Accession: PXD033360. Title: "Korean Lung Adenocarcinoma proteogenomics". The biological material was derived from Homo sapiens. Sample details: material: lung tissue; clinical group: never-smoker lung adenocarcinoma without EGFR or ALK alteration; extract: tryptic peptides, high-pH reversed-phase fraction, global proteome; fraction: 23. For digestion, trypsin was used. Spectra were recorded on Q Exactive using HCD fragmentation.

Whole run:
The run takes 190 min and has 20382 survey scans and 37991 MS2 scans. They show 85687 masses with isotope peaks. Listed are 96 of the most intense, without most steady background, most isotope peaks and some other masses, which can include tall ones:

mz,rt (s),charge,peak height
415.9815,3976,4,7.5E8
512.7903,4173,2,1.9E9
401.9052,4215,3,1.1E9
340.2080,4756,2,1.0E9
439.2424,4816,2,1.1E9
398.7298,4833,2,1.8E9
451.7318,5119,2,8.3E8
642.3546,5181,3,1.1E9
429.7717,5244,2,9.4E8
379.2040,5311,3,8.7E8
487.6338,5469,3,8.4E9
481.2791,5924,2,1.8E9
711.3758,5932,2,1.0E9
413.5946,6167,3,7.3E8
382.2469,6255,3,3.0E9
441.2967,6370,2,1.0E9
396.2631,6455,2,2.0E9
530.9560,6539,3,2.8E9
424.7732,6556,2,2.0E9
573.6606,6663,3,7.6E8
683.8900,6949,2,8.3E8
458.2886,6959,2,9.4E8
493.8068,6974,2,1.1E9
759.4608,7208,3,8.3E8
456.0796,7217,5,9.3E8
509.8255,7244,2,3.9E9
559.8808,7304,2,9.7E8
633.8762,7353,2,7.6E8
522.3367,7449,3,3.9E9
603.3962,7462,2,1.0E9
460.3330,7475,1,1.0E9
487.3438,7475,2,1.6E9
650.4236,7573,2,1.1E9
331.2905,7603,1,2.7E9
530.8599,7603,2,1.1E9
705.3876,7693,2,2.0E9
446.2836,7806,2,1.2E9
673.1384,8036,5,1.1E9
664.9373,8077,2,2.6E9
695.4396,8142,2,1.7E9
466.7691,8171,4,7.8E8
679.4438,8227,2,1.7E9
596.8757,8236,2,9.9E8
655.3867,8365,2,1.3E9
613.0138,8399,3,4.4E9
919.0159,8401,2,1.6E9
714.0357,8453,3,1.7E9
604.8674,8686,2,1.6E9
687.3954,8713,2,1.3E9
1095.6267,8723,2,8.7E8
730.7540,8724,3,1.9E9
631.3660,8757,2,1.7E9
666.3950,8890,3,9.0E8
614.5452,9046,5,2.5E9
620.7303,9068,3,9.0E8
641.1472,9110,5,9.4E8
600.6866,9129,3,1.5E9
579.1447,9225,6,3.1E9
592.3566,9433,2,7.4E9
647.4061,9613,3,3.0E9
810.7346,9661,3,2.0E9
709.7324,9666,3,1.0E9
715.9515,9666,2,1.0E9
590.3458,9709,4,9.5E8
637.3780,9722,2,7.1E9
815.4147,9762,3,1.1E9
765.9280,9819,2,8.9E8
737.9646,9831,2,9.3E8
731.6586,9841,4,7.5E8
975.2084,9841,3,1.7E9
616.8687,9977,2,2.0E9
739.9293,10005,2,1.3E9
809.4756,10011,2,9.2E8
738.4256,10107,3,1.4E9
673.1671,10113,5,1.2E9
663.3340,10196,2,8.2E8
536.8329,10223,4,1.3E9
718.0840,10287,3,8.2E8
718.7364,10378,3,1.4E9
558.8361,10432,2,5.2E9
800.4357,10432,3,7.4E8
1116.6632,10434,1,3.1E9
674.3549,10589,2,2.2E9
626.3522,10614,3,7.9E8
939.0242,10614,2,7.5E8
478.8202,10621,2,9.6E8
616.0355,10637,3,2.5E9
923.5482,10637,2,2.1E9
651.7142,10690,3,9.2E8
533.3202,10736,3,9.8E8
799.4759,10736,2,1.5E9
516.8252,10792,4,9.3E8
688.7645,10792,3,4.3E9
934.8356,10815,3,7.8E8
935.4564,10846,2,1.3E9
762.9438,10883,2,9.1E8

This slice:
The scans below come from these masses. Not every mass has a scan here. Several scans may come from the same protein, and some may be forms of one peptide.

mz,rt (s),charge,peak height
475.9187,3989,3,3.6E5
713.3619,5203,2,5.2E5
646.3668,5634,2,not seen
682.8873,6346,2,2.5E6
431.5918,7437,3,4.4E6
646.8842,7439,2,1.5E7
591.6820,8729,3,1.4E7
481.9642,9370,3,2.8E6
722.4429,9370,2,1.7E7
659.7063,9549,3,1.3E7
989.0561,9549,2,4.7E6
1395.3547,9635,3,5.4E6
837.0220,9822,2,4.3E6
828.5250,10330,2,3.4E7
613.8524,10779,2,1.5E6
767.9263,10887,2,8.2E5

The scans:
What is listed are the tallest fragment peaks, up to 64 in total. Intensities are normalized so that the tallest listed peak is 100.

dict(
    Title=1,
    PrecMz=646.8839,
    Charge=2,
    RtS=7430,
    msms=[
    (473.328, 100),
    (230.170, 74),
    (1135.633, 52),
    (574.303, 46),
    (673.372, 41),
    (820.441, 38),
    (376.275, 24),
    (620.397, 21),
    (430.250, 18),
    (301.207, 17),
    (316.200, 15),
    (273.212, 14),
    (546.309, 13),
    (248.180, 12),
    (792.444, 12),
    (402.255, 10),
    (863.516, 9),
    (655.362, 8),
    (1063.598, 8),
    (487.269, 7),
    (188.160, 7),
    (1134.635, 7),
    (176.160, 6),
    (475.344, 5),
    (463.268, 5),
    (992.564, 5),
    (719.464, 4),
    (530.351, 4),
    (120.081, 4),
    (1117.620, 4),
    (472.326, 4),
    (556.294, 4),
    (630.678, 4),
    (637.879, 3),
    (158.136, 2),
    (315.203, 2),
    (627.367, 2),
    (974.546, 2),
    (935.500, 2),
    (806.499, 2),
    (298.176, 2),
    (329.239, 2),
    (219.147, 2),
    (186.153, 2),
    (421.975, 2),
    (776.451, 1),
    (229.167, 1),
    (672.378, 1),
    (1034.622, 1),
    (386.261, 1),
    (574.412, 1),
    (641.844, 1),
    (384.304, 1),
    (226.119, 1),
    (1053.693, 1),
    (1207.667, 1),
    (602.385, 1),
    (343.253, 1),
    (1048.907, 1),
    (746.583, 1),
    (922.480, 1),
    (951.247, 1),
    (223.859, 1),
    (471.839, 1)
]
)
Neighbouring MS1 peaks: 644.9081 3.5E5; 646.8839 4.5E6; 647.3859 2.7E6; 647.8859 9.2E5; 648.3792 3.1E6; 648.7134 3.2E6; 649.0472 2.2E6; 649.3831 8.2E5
Proposed sequence: (+229.16)-AEGSVFPK(+229.16) (prob. 0.99)
Matched peaks: 120.081 = Imm-F, 230.170 = tag ion, 273.212 = a1, 301.207 = b1, 376.275 = y1, 402.255 = a2, 430.250 = b2, 473.328 = y2, 487.269 = b3, 546.309 = a4, 556.294 = b4-H2O, 574.303 = b4, 602.385 = y3-H2O, 620.397 = y3, 637.879 = parent-H2O++, 655.362 = b5-H2O, 673.372 = b5, 719.464 = y4, 792.444 = a6, 806.499 = y5, 820.441 = b6, 863.516 = y6, 974.546 = y7-H2O, 992.564 = y7

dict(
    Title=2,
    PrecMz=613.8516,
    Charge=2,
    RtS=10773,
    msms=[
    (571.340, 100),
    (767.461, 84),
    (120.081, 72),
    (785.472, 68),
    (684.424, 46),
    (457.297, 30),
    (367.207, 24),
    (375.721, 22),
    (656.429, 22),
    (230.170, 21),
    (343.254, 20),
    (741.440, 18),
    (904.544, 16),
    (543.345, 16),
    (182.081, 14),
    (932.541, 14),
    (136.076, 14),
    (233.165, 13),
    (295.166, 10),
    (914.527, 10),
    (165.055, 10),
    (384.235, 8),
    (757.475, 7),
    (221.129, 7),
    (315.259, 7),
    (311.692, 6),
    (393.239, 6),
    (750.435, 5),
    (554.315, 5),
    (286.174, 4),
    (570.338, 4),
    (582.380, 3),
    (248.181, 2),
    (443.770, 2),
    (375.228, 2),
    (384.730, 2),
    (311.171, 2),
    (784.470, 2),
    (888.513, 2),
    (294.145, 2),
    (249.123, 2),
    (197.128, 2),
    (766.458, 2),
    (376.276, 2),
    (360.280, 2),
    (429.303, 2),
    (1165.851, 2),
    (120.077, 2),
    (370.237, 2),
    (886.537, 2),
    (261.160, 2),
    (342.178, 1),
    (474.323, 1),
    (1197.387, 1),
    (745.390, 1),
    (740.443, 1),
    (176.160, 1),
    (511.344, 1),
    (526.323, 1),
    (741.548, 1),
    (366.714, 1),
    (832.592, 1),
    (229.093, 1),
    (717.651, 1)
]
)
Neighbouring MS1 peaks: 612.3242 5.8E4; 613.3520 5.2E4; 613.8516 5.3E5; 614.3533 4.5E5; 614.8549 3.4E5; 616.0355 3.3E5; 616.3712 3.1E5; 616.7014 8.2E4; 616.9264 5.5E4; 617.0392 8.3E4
Proposed sequence: (+229.16)-LNNLTFLY (prob. 0.99)
Matched peaks: 120.081 = Imm-F, 136.076 = Imm-Y, 182.081 = y1, 221.129 = int(TF-CO), 229.093 = int(NN), 230.170 = tag ion, 233.165 = int(FL-CO), 249.123 = int(TF), 261.160 = int(FL), 295.166 = y2, 315.259 = a1, 342.178 = int(NNL), 343.254 = b1, 429.303 = a2, 457.297 = b2, 543.345 = a3, 554.315 = b3-NH3, 571.340 = b3, 656.429 = a4, 684.424 = b4, 757.475 = a5, 767.461 = b5-H2O, 785.472 = b5, 904.544 = a6, 914.527 = b6-H2O, 932.541 = b6

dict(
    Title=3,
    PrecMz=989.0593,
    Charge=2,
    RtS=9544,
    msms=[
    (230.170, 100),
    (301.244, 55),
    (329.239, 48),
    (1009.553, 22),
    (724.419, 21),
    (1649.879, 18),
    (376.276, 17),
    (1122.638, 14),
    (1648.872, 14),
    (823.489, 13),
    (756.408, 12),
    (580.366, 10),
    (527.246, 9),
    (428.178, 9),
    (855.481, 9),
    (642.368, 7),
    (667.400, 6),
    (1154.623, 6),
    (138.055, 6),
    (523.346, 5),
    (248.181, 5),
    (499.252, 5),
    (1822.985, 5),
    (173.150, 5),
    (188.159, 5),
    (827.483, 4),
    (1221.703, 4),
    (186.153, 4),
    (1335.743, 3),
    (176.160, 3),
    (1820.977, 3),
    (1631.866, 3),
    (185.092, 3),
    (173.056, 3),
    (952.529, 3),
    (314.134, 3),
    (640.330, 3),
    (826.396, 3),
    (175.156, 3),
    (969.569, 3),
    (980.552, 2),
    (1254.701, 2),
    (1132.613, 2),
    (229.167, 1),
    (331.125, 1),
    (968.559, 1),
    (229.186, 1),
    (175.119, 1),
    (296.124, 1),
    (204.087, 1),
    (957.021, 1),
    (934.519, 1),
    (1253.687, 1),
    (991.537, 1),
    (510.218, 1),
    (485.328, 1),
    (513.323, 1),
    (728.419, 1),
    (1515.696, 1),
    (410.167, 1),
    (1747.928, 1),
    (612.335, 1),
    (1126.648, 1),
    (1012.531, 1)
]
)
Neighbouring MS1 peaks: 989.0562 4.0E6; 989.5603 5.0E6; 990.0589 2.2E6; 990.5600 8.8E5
Proposed sequence: (+229.16)-VPSENVLGEVGSGFK(+229.16) (prob. 0.99)
Matched peaks: 185.092 = int(PS), 230.170 = tag ion, 296.124 = int(PSE-H2O), 301.244 = a1, 314.134 = int(PSE), 329.239 = b1, 331.125 = int(SEN), 376.276 = y1, 428.178 = int(PSEN), 485.328 = a3, 513.323 = b3, 523.346 = y2, 527.246 = int(PSENV), 580.366 = y3, 640.330 = int(PSENVL), 642.368 = b4, 667.400 = y4, 724.419 = y5, 728.419 = a5, 756.408 = b5, 823.489 = y6, 827.483 = a6, 855.481 = b6, 934.519 = y7-H2O, 952.529 = y7, 968.559 = b7, 980.552 = parent-NH3++, 991.537 = y8-H2O, 1009.553 = y8, 1122.638 = y9, 1154.623 = b9, 1221.703 = y10, 1253.687 = b10, 1254.701 = b10 13C, 1335.743 = y11, 1631.866 = y14-NH3, 1648.872 = y14, 1649.879 = y14 13C

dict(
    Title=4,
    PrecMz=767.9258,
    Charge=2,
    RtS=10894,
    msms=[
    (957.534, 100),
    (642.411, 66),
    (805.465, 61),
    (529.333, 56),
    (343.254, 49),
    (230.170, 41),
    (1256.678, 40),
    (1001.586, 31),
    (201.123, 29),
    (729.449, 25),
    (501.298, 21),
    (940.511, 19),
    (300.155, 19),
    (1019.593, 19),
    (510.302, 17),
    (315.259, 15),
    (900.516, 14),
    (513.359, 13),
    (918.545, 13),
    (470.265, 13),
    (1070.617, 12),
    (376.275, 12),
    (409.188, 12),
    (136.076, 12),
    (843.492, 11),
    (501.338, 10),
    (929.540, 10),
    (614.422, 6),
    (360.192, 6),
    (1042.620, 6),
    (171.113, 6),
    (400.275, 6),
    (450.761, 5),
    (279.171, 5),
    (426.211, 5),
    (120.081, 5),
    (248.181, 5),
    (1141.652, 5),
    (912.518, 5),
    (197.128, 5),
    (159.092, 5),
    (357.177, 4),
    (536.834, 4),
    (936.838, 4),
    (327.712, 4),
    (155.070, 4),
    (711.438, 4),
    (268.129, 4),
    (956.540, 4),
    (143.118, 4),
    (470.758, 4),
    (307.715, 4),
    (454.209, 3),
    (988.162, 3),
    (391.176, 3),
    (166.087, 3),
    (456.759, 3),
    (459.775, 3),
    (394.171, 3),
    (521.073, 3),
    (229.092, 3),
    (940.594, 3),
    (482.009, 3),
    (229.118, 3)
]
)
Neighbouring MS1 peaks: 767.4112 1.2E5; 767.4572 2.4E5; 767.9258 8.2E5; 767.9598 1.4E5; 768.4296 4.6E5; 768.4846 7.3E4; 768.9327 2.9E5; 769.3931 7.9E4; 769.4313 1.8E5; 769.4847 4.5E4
Proposed sequence: (+229.16)-LWISNGGLADIF (prob. 0.99)
Matched peaks: 120.081 = Imm-F, 143.118 = int(GL-CO), 159.092 = Imm-W, 166.087 = y1, 171.113 = int(GL), 201.123 = int(IS), 229.092 = int(NGG), 229.118 = int(DI), 230.170 = tag ion, 279.171 = y2, 300.155 = int(LAD), 315.259 = a1, 343.254 = b1, 357.177 = int(GLAD), 501.338 = a2, 529.333 = b2, 614.422 = a3, 642.411 = b3, 711.438 = b4-H2O, 729.449 = b4, 843.492 = b5, 900.516 = b6, 929.540 = a7, 940.511 = b7-NH3, 957.534 = b7, 1042.620 = a8, 1070.617 = b8, 1141.652 = b9, 1256.678 = b10

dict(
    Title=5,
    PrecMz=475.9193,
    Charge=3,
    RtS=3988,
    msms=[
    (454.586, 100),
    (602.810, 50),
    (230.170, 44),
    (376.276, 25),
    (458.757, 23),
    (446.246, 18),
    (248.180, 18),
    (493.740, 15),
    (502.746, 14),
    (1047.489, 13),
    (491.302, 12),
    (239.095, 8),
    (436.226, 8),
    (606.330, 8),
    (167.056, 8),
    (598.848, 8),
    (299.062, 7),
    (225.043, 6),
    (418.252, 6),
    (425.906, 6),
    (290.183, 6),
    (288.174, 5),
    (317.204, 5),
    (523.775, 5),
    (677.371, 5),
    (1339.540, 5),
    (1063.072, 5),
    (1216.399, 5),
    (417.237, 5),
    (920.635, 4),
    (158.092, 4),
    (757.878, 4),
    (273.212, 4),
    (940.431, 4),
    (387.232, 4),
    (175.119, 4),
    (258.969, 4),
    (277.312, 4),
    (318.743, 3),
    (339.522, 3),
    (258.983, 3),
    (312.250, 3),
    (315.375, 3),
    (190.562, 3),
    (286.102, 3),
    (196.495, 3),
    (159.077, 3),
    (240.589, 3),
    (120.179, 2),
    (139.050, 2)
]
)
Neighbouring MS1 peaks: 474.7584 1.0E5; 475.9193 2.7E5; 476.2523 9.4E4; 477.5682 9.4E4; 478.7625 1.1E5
Proposed sequence: (+229.16)-SEM(+15.99)RADDK(+229.16) (prob. 0.95)
Matched peaks: 230.170 = tag ion, 317.204 = b1, 376.276 = y1, 417.237 = y5++, 418.252 = a2, 446.246 = b2, 454.586 = parent-CH4SO+++, 491.302 = y2, 606.330 = y3, 677.371 = y4

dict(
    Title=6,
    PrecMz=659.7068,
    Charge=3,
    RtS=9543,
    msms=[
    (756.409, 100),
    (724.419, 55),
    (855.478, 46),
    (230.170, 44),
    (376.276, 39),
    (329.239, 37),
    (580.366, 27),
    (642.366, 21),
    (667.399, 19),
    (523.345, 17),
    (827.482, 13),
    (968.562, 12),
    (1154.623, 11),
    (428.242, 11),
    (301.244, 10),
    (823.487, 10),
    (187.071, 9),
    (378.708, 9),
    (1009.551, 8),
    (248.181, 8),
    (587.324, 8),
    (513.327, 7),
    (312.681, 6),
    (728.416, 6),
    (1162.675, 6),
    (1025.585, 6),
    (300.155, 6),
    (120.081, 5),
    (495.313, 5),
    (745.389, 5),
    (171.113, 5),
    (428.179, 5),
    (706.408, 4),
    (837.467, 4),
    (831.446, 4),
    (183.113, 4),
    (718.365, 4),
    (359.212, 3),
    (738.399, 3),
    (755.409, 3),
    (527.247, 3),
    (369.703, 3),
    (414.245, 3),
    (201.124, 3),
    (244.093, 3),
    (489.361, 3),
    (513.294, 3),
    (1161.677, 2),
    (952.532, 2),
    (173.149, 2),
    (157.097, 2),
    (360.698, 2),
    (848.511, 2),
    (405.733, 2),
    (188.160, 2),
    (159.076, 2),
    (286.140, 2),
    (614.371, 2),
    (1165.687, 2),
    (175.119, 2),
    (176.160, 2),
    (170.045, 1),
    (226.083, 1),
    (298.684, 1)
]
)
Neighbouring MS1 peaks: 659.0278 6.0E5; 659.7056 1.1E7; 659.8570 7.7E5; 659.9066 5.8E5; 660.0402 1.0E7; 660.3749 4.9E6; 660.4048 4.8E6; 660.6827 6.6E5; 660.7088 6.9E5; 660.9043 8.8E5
Same neutral mass as scan 3, at another charge and at about the same time. The peaks in common include that scan's y1, y2, y3, y4, y5, y6, y7 and y8.
Proposed sequence: (+229.16)-VPSENVLGEVGSGFK(+229.16) (prob. 0.99)
Matched peaks: 120.081 = Imm-F, 157.097 = int(VG), 159.076 = int(GE-CO), 171.113 = int(LG), 187.071 = int(GE), 226.083 = int(EN-H2O), 230.170 = tag ion, 244.093 = int(EN), 286.140 = int(GEV), 300.155 = int(LGE), 301.244 = a1, 329.239 = b1, 376.276 = y1, 428.179 = int(PSEN), 495.313 = b3-H2O, 513.327 = b3, 523.345 = y2, 527.247 = int(PSENV), 580.366 = y3, 614.371 = a4, 642.366 = b4, 667.399 = y4, 706.408 = y5-H2O, 724.419 = y5, 728.416 = a5, 738.399 = b5-H2O, 756.409 = b5, 823.487 = y6, 827.482 = a6, 837.467 = b6-H2O, 855.478 = b6, 952.532 = y7, 968.562 = b7, 1009.551 = y8, 1025.585 = b8, 1154.623 = b9

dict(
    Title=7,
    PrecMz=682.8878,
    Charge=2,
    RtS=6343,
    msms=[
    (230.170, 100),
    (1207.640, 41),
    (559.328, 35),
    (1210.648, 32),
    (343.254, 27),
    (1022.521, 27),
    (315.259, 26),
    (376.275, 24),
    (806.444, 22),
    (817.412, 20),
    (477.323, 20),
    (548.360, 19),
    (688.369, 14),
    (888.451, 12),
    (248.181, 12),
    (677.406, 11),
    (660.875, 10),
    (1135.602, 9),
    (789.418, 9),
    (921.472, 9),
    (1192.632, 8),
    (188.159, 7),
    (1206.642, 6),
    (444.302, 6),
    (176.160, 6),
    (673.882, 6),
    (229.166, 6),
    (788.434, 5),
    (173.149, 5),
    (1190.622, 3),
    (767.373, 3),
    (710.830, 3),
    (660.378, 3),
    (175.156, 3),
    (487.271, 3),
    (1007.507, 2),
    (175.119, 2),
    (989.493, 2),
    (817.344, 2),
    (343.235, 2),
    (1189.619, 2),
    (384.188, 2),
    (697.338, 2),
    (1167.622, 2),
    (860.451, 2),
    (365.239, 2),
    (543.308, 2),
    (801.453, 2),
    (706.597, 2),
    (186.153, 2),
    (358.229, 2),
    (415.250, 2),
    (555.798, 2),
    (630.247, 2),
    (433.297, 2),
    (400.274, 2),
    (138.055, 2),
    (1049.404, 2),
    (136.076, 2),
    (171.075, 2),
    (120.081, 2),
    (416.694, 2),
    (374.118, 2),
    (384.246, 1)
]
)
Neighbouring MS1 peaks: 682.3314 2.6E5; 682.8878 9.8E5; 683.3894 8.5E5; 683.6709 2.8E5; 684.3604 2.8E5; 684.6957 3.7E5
Proposed sequence: (+229.16)-ITDEEATK(+229.16) (prob. 0.99)
Matched peaks: 230.170 = tag ion, 315.259 = a1, 343.254 = b1, 374.118 = int(DEE), 376.275 = y1, 444.302 = b2, 477.323 = y2, 548.360 = y3, 559.328 = b3, 660.378 = y4-NH3, 673.882 = parent-H2O++, 677.406 = y4, 688.369 = b4, 788.434 = y5-H2O, 789.418 = y5-NH3, 806.444 = y5, 817.412 = b5, 860.451 = a6, 888.451 = b6, 921.472 = y6, 989.493 = b7, 1022.521 = y7

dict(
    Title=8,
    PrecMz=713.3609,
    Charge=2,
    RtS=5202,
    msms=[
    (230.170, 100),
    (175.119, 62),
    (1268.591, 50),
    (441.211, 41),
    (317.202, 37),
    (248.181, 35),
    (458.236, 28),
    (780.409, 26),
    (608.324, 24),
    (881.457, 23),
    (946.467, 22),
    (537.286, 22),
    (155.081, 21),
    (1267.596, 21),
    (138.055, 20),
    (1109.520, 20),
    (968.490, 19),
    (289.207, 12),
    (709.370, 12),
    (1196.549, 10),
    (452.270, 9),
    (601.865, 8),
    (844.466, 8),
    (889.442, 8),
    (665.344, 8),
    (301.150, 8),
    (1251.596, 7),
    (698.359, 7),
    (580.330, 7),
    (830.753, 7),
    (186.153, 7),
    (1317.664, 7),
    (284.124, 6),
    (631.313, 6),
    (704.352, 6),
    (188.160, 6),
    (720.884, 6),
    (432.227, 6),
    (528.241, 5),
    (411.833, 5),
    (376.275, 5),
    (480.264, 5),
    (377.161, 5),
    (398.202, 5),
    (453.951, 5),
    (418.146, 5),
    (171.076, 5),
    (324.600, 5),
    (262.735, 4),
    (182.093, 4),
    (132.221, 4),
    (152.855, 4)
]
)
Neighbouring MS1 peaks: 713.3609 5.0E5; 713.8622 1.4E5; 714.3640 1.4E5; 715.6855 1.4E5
Proposed sequence: (+229.16)-SYGATATSPGER (prob. 0.99)
Matched peaks: 155.081 = int(PG), 175.119 = y1, 230.170 = tag ion, 284.124 = int(PGE), 289.207 = a1, 301.150 = int(GATA), 317.202 = b1, 441.211 = y4-NH3, 452.270 = a2, 458.236 = y4, 480.264 = b2, 528.241 = y5-NH3, 537.286 = b3, 580.330 = a4, 608.324 = b4, 704.352 = parent-H2O++, 709.370 = b5, 780.409 = b6, 881.457 = b7, 889.442 = y9, 946.467 = y10, 968.490 = b8, 1109.520 = y11, 1251.596 = b11

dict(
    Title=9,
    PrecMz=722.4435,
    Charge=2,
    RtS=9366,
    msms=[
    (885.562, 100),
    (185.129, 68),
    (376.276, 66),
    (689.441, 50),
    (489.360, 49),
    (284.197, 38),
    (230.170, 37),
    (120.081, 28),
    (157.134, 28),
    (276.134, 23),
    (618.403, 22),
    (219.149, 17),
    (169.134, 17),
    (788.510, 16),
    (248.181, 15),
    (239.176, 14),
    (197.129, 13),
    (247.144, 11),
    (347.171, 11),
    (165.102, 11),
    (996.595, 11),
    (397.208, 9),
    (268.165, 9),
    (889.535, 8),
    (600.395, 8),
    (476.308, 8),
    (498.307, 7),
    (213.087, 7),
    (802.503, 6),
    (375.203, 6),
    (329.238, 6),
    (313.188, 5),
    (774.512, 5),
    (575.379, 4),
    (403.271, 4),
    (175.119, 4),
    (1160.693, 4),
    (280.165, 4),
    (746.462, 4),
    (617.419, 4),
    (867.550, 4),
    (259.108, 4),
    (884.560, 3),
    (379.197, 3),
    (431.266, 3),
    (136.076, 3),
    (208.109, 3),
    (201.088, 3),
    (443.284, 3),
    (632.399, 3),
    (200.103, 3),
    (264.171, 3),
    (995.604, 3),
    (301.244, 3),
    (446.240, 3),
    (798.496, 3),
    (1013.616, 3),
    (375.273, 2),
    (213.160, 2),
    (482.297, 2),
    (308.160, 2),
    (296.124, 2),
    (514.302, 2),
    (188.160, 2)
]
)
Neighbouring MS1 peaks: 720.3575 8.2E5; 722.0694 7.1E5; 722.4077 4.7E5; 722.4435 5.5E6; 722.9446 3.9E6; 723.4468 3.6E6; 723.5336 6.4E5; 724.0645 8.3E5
Proposed sequence: ALVFQPVAELK(+229.16) (prob. 0.99)
Matched peaks: 120.081 = Imm-F, 157.134 = a2, 169.134 = int(PV-CO), 185.129 = b2, 197.129 = int(PV), 201.088 = int(AE), 213.160 = int(LV), 219.149 = int(VF-CO), 230.170 = tag ion, 247.144 = int(VF), 268.165 = int(PVA), 276.134 = int(FQ), 284.197 = b3, 375.203 = int(VFQ), 376.276 = y1, 397.208 = int(PVAE), 403.271 = a4, 431.266 = b4, 443.284 = y6++, 489.360 = y2, 498.307 = y7-H2O++, 600.395 = y3-H2O, 618.403 = y3, 689.441 = y4, 788.510 = y5, 867.550 = y6-H2O, 885.562 = y6, 995.604 = y7-H2O, 996.595 = y7-NH3, 1013.616 = y7, 1160.693 = y8

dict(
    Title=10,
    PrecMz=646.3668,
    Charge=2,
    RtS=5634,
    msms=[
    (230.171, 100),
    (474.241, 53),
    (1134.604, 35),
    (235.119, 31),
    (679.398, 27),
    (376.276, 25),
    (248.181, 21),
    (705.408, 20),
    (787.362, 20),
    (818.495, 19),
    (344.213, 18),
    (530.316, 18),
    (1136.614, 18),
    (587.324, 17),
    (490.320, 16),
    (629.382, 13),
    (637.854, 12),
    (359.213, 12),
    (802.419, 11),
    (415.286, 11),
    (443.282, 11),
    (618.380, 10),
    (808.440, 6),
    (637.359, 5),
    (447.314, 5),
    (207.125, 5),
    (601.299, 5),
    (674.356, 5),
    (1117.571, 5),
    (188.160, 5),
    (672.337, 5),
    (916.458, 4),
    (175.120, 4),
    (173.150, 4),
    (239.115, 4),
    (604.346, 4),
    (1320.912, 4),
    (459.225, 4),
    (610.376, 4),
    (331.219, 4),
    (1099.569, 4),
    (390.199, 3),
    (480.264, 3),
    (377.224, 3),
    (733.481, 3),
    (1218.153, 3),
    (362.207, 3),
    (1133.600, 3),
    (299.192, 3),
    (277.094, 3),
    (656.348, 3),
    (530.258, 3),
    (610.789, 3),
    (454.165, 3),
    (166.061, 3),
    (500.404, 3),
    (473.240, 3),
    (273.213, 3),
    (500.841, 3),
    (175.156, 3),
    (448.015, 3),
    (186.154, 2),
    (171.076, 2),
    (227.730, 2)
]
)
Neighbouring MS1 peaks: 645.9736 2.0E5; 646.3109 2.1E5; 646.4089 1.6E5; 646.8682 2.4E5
Proposed sequence: (+229.16)-EDISQNK(+229.16) (prob. 0.99)
Matched peaks: 230.171 = tag ion, 331.219 = a1, 359.213 = b1, 376.276 = y1, 474.241 = b2, 490.320 = y2, 587.324 = b3, 618.380 = y3, 637.359 = parent-H2O++, 637.854 = parent-NH3++, 656.348 = b4-H2O, 674.356 = b4, 705.408 = y4, 802.419 = b5, 818.495 = y5, 916.458 = b6

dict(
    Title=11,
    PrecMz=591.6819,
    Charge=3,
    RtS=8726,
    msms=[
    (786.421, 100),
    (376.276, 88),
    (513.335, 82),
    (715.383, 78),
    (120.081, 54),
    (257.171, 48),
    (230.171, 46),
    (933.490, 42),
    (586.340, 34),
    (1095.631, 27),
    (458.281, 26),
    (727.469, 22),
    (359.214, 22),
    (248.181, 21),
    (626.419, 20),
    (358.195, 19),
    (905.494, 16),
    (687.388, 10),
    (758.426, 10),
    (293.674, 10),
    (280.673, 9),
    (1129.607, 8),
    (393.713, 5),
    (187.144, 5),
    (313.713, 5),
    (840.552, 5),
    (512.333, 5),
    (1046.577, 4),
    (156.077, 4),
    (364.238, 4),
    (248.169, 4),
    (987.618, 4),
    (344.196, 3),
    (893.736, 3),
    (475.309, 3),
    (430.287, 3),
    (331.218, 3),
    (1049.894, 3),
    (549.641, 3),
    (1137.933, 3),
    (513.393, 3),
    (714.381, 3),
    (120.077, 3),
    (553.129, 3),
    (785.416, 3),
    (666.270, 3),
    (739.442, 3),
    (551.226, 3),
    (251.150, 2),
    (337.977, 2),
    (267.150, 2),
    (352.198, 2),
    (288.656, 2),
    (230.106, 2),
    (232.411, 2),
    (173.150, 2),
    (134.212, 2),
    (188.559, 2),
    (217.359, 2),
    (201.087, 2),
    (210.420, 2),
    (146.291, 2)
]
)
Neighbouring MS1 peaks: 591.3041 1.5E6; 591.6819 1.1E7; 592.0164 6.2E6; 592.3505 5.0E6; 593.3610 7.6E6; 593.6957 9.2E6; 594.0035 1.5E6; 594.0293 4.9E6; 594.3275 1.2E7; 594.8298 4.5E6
Proposed sequence: (+229.16)-EVQEAFLTLHK(+229.16) (prob. 0.99)
Matched peaks: 120.081 = Imm-F, 201.087 = int(EA), 230.171 = tag ion, 251.150 = int(LH), 257.171 = y2++, 313.713 = y3++, 331.218 = a1, 352.198 = int(TLH), 359.214 = b1, 364.238 = y4++, 376.276 = y1, 430.287 = a2, 458.281 = b2, 513.335 = y2, 586.340 = b3, 626.419 = y3, 687.388 = a4, 715.383 = b4, 727.469 = y4, 758.426 = a5, 786.421 = b5, 840.552 = y5, 905.494 = a6, 933.490 = b6, 987.618 = y6, 1046.577 = b7, 1129.607 = b8-H2O

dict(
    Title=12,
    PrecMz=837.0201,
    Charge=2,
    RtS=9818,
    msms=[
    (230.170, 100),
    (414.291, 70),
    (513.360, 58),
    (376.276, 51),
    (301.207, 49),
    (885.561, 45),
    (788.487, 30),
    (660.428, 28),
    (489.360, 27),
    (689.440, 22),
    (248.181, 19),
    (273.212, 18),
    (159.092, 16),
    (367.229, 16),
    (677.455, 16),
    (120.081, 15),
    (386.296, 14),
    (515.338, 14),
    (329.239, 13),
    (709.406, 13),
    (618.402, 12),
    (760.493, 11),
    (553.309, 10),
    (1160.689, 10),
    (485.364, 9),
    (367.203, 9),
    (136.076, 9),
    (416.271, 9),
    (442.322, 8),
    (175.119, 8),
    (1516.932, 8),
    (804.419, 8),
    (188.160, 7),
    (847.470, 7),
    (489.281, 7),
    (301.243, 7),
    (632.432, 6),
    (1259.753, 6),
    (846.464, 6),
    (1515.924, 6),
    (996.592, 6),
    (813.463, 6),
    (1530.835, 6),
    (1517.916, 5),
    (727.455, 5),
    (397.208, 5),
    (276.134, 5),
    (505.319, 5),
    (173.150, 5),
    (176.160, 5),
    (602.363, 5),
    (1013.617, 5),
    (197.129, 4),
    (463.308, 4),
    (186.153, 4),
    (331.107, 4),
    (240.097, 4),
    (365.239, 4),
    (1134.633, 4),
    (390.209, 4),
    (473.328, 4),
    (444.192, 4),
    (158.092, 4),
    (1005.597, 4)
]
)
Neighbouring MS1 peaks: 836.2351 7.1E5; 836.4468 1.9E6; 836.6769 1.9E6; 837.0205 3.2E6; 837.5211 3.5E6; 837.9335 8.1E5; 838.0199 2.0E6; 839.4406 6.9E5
Relative to scan 9, this peptide measures about 229.15 Da heavier. Recurring here: scan 9's y1, y2, y3, y4, y6, y7 and y8. Shifted by that mass: scan 9's b2 to 414.291, b3 to 513.360, b4 to 660.428.
Proposed sequence: (+229.16)-ALVFQPVAELK(+229.16) (prob. 0.99)
Matched peaks: 120.081 = Imm-F, 197.129 = int(PV), 230.170 = tag ion, 273.212 = a1, 276.134 = int(FQ), 301.207 = b1, 376.276 = y1, 386.296 = a2, 397.208 = int(PVAE), 414.291 = b2, 485.364 = a3, 489.360 = y2, 513.360 = b3, 618.402 = y3, 632.432 = a4, 660.428 = b4, 689.440 = y4, 760.493 = a5, 788.487 = b5, 885.561 = y6, 996.592 = y7-NH3, 1013.617 = y7, 1160.689 = y8, 1259.753 = y9

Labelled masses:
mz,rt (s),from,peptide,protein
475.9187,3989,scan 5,(+229.16)-SEM(+15.99)RADDK(+229.16),MUC13
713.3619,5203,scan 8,(+229.16)-SYGATATSPGER,SLC35B2
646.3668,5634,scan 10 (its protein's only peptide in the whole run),(+229.16)-EDISQNK(+229.16),OSBPL8 (rests on one peptide)
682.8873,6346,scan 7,(+229.16)-ITDEEATK(+229.16),PFKM
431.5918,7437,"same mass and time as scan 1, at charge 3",(+229.16)-AEGSVFPK(+229.16),MUC13
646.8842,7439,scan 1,(+229.16)-AEGSVFPK(+229.16),MUC13
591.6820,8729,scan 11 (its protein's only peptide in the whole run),(+229.16)-EVQEAFLTLHK(+229.16),FTO (rests on one peptide)
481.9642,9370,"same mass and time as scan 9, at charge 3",ALVFQPVAELK(+229.16),PFKM
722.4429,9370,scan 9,ALVFQPVAELK(+229.16),PFKM
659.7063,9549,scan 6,(+229.16)-VPSENVLGEVGSGFK(+229.16),ACADVL
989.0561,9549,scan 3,(+229.16)-VPSENVLGEVGSGFK(+229.16),ACADVL
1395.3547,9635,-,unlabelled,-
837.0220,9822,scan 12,(+229.16)-ALVFQPVAELK(+229.16),PFKM
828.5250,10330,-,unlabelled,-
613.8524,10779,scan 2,(+229.16)-LNNLTFLY,OGN
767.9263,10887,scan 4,(+229.16)-LWISNGGLADIF,ACADVL

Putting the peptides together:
- Scans 1 and 5: 2 peptides of Mucin-13 (MUC13, Q9H3R2). These scans cover residues 274-281 and 479-486 of its 512 residues.
- Scans 3, 4 and 6: 2 peptides of Very long-chain specific acyl-CoA dehydrogenase, mitochondrial (ACADVL, P49748). These scans cover residues 248-259 and 317-331 of its 655 residues.
- Scans 7, 9 and 12: 2 peptides of ATP-dependent 6-phosphofructokinase, muscle type (PFKM, P08237). These scans cover residues 145-152 and 717-727 of its 780 residues.